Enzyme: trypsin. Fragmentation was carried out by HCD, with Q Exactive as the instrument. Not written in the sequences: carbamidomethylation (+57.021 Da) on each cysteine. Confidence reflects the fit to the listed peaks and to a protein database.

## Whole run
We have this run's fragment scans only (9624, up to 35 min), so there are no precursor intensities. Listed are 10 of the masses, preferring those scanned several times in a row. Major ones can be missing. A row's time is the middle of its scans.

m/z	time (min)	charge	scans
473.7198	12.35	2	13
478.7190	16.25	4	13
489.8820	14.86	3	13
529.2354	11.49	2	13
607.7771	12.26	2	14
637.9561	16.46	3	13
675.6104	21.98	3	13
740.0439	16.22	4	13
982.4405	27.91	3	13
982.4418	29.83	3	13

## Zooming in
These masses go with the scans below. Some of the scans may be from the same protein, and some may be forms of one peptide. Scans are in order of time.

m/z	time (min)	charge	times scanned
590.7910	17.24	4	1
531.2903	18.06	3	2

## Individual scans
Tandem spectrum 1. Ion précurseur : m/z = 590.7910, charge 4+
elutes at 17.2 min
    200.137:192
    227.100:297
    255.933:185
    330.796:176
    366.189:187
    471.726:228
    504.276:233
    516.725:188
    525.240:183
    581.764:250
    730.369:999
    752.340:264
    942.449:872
Matched peaks: none
ID: unassigned

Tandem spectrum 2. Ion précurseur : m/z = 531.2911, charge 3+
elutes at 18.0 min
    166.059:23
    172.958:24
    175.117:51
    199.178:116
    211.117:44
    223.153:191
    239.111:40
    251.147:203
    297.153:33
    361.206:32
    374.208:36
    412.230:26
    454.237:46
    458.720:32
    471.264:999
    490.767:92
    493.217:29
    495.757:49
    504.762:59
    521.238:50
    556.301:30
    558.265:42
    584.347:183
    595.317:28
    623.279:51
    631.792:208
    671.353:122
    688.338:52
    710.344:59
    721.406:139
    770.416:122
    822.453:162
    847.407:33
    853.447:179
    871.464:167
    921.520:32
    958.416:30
Matched peaks: 471.26 -> y5, 251.15 -> b2, 223.15 -> a2, 584.35 -> y6, 853.45 -> b8-H2O, 871.46 -> b8, 822.45 -> y8, 721.41 -> y7, 770.42 -> b7, 671.35 -> b6, 504.76 -> b9++, 175.12 -> y1, 495.76 -> b9-H2O++, 454.24 -> y5-NH3, 211.12 -> TH-CO internal, 558.27 -> b5, 239.11 -> TH internal, 374.21 -> y4, 297.15 -> PAGA internal, 921.52 -> y9, 361.21 -> y7++
ID: HLGYSLVTHIPAGAR 99%

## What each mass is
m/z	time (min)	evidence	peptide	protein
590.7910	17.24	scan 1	unknown	-
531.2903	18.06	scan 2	HLGYSLVTHIPAGAR	Adamtsl2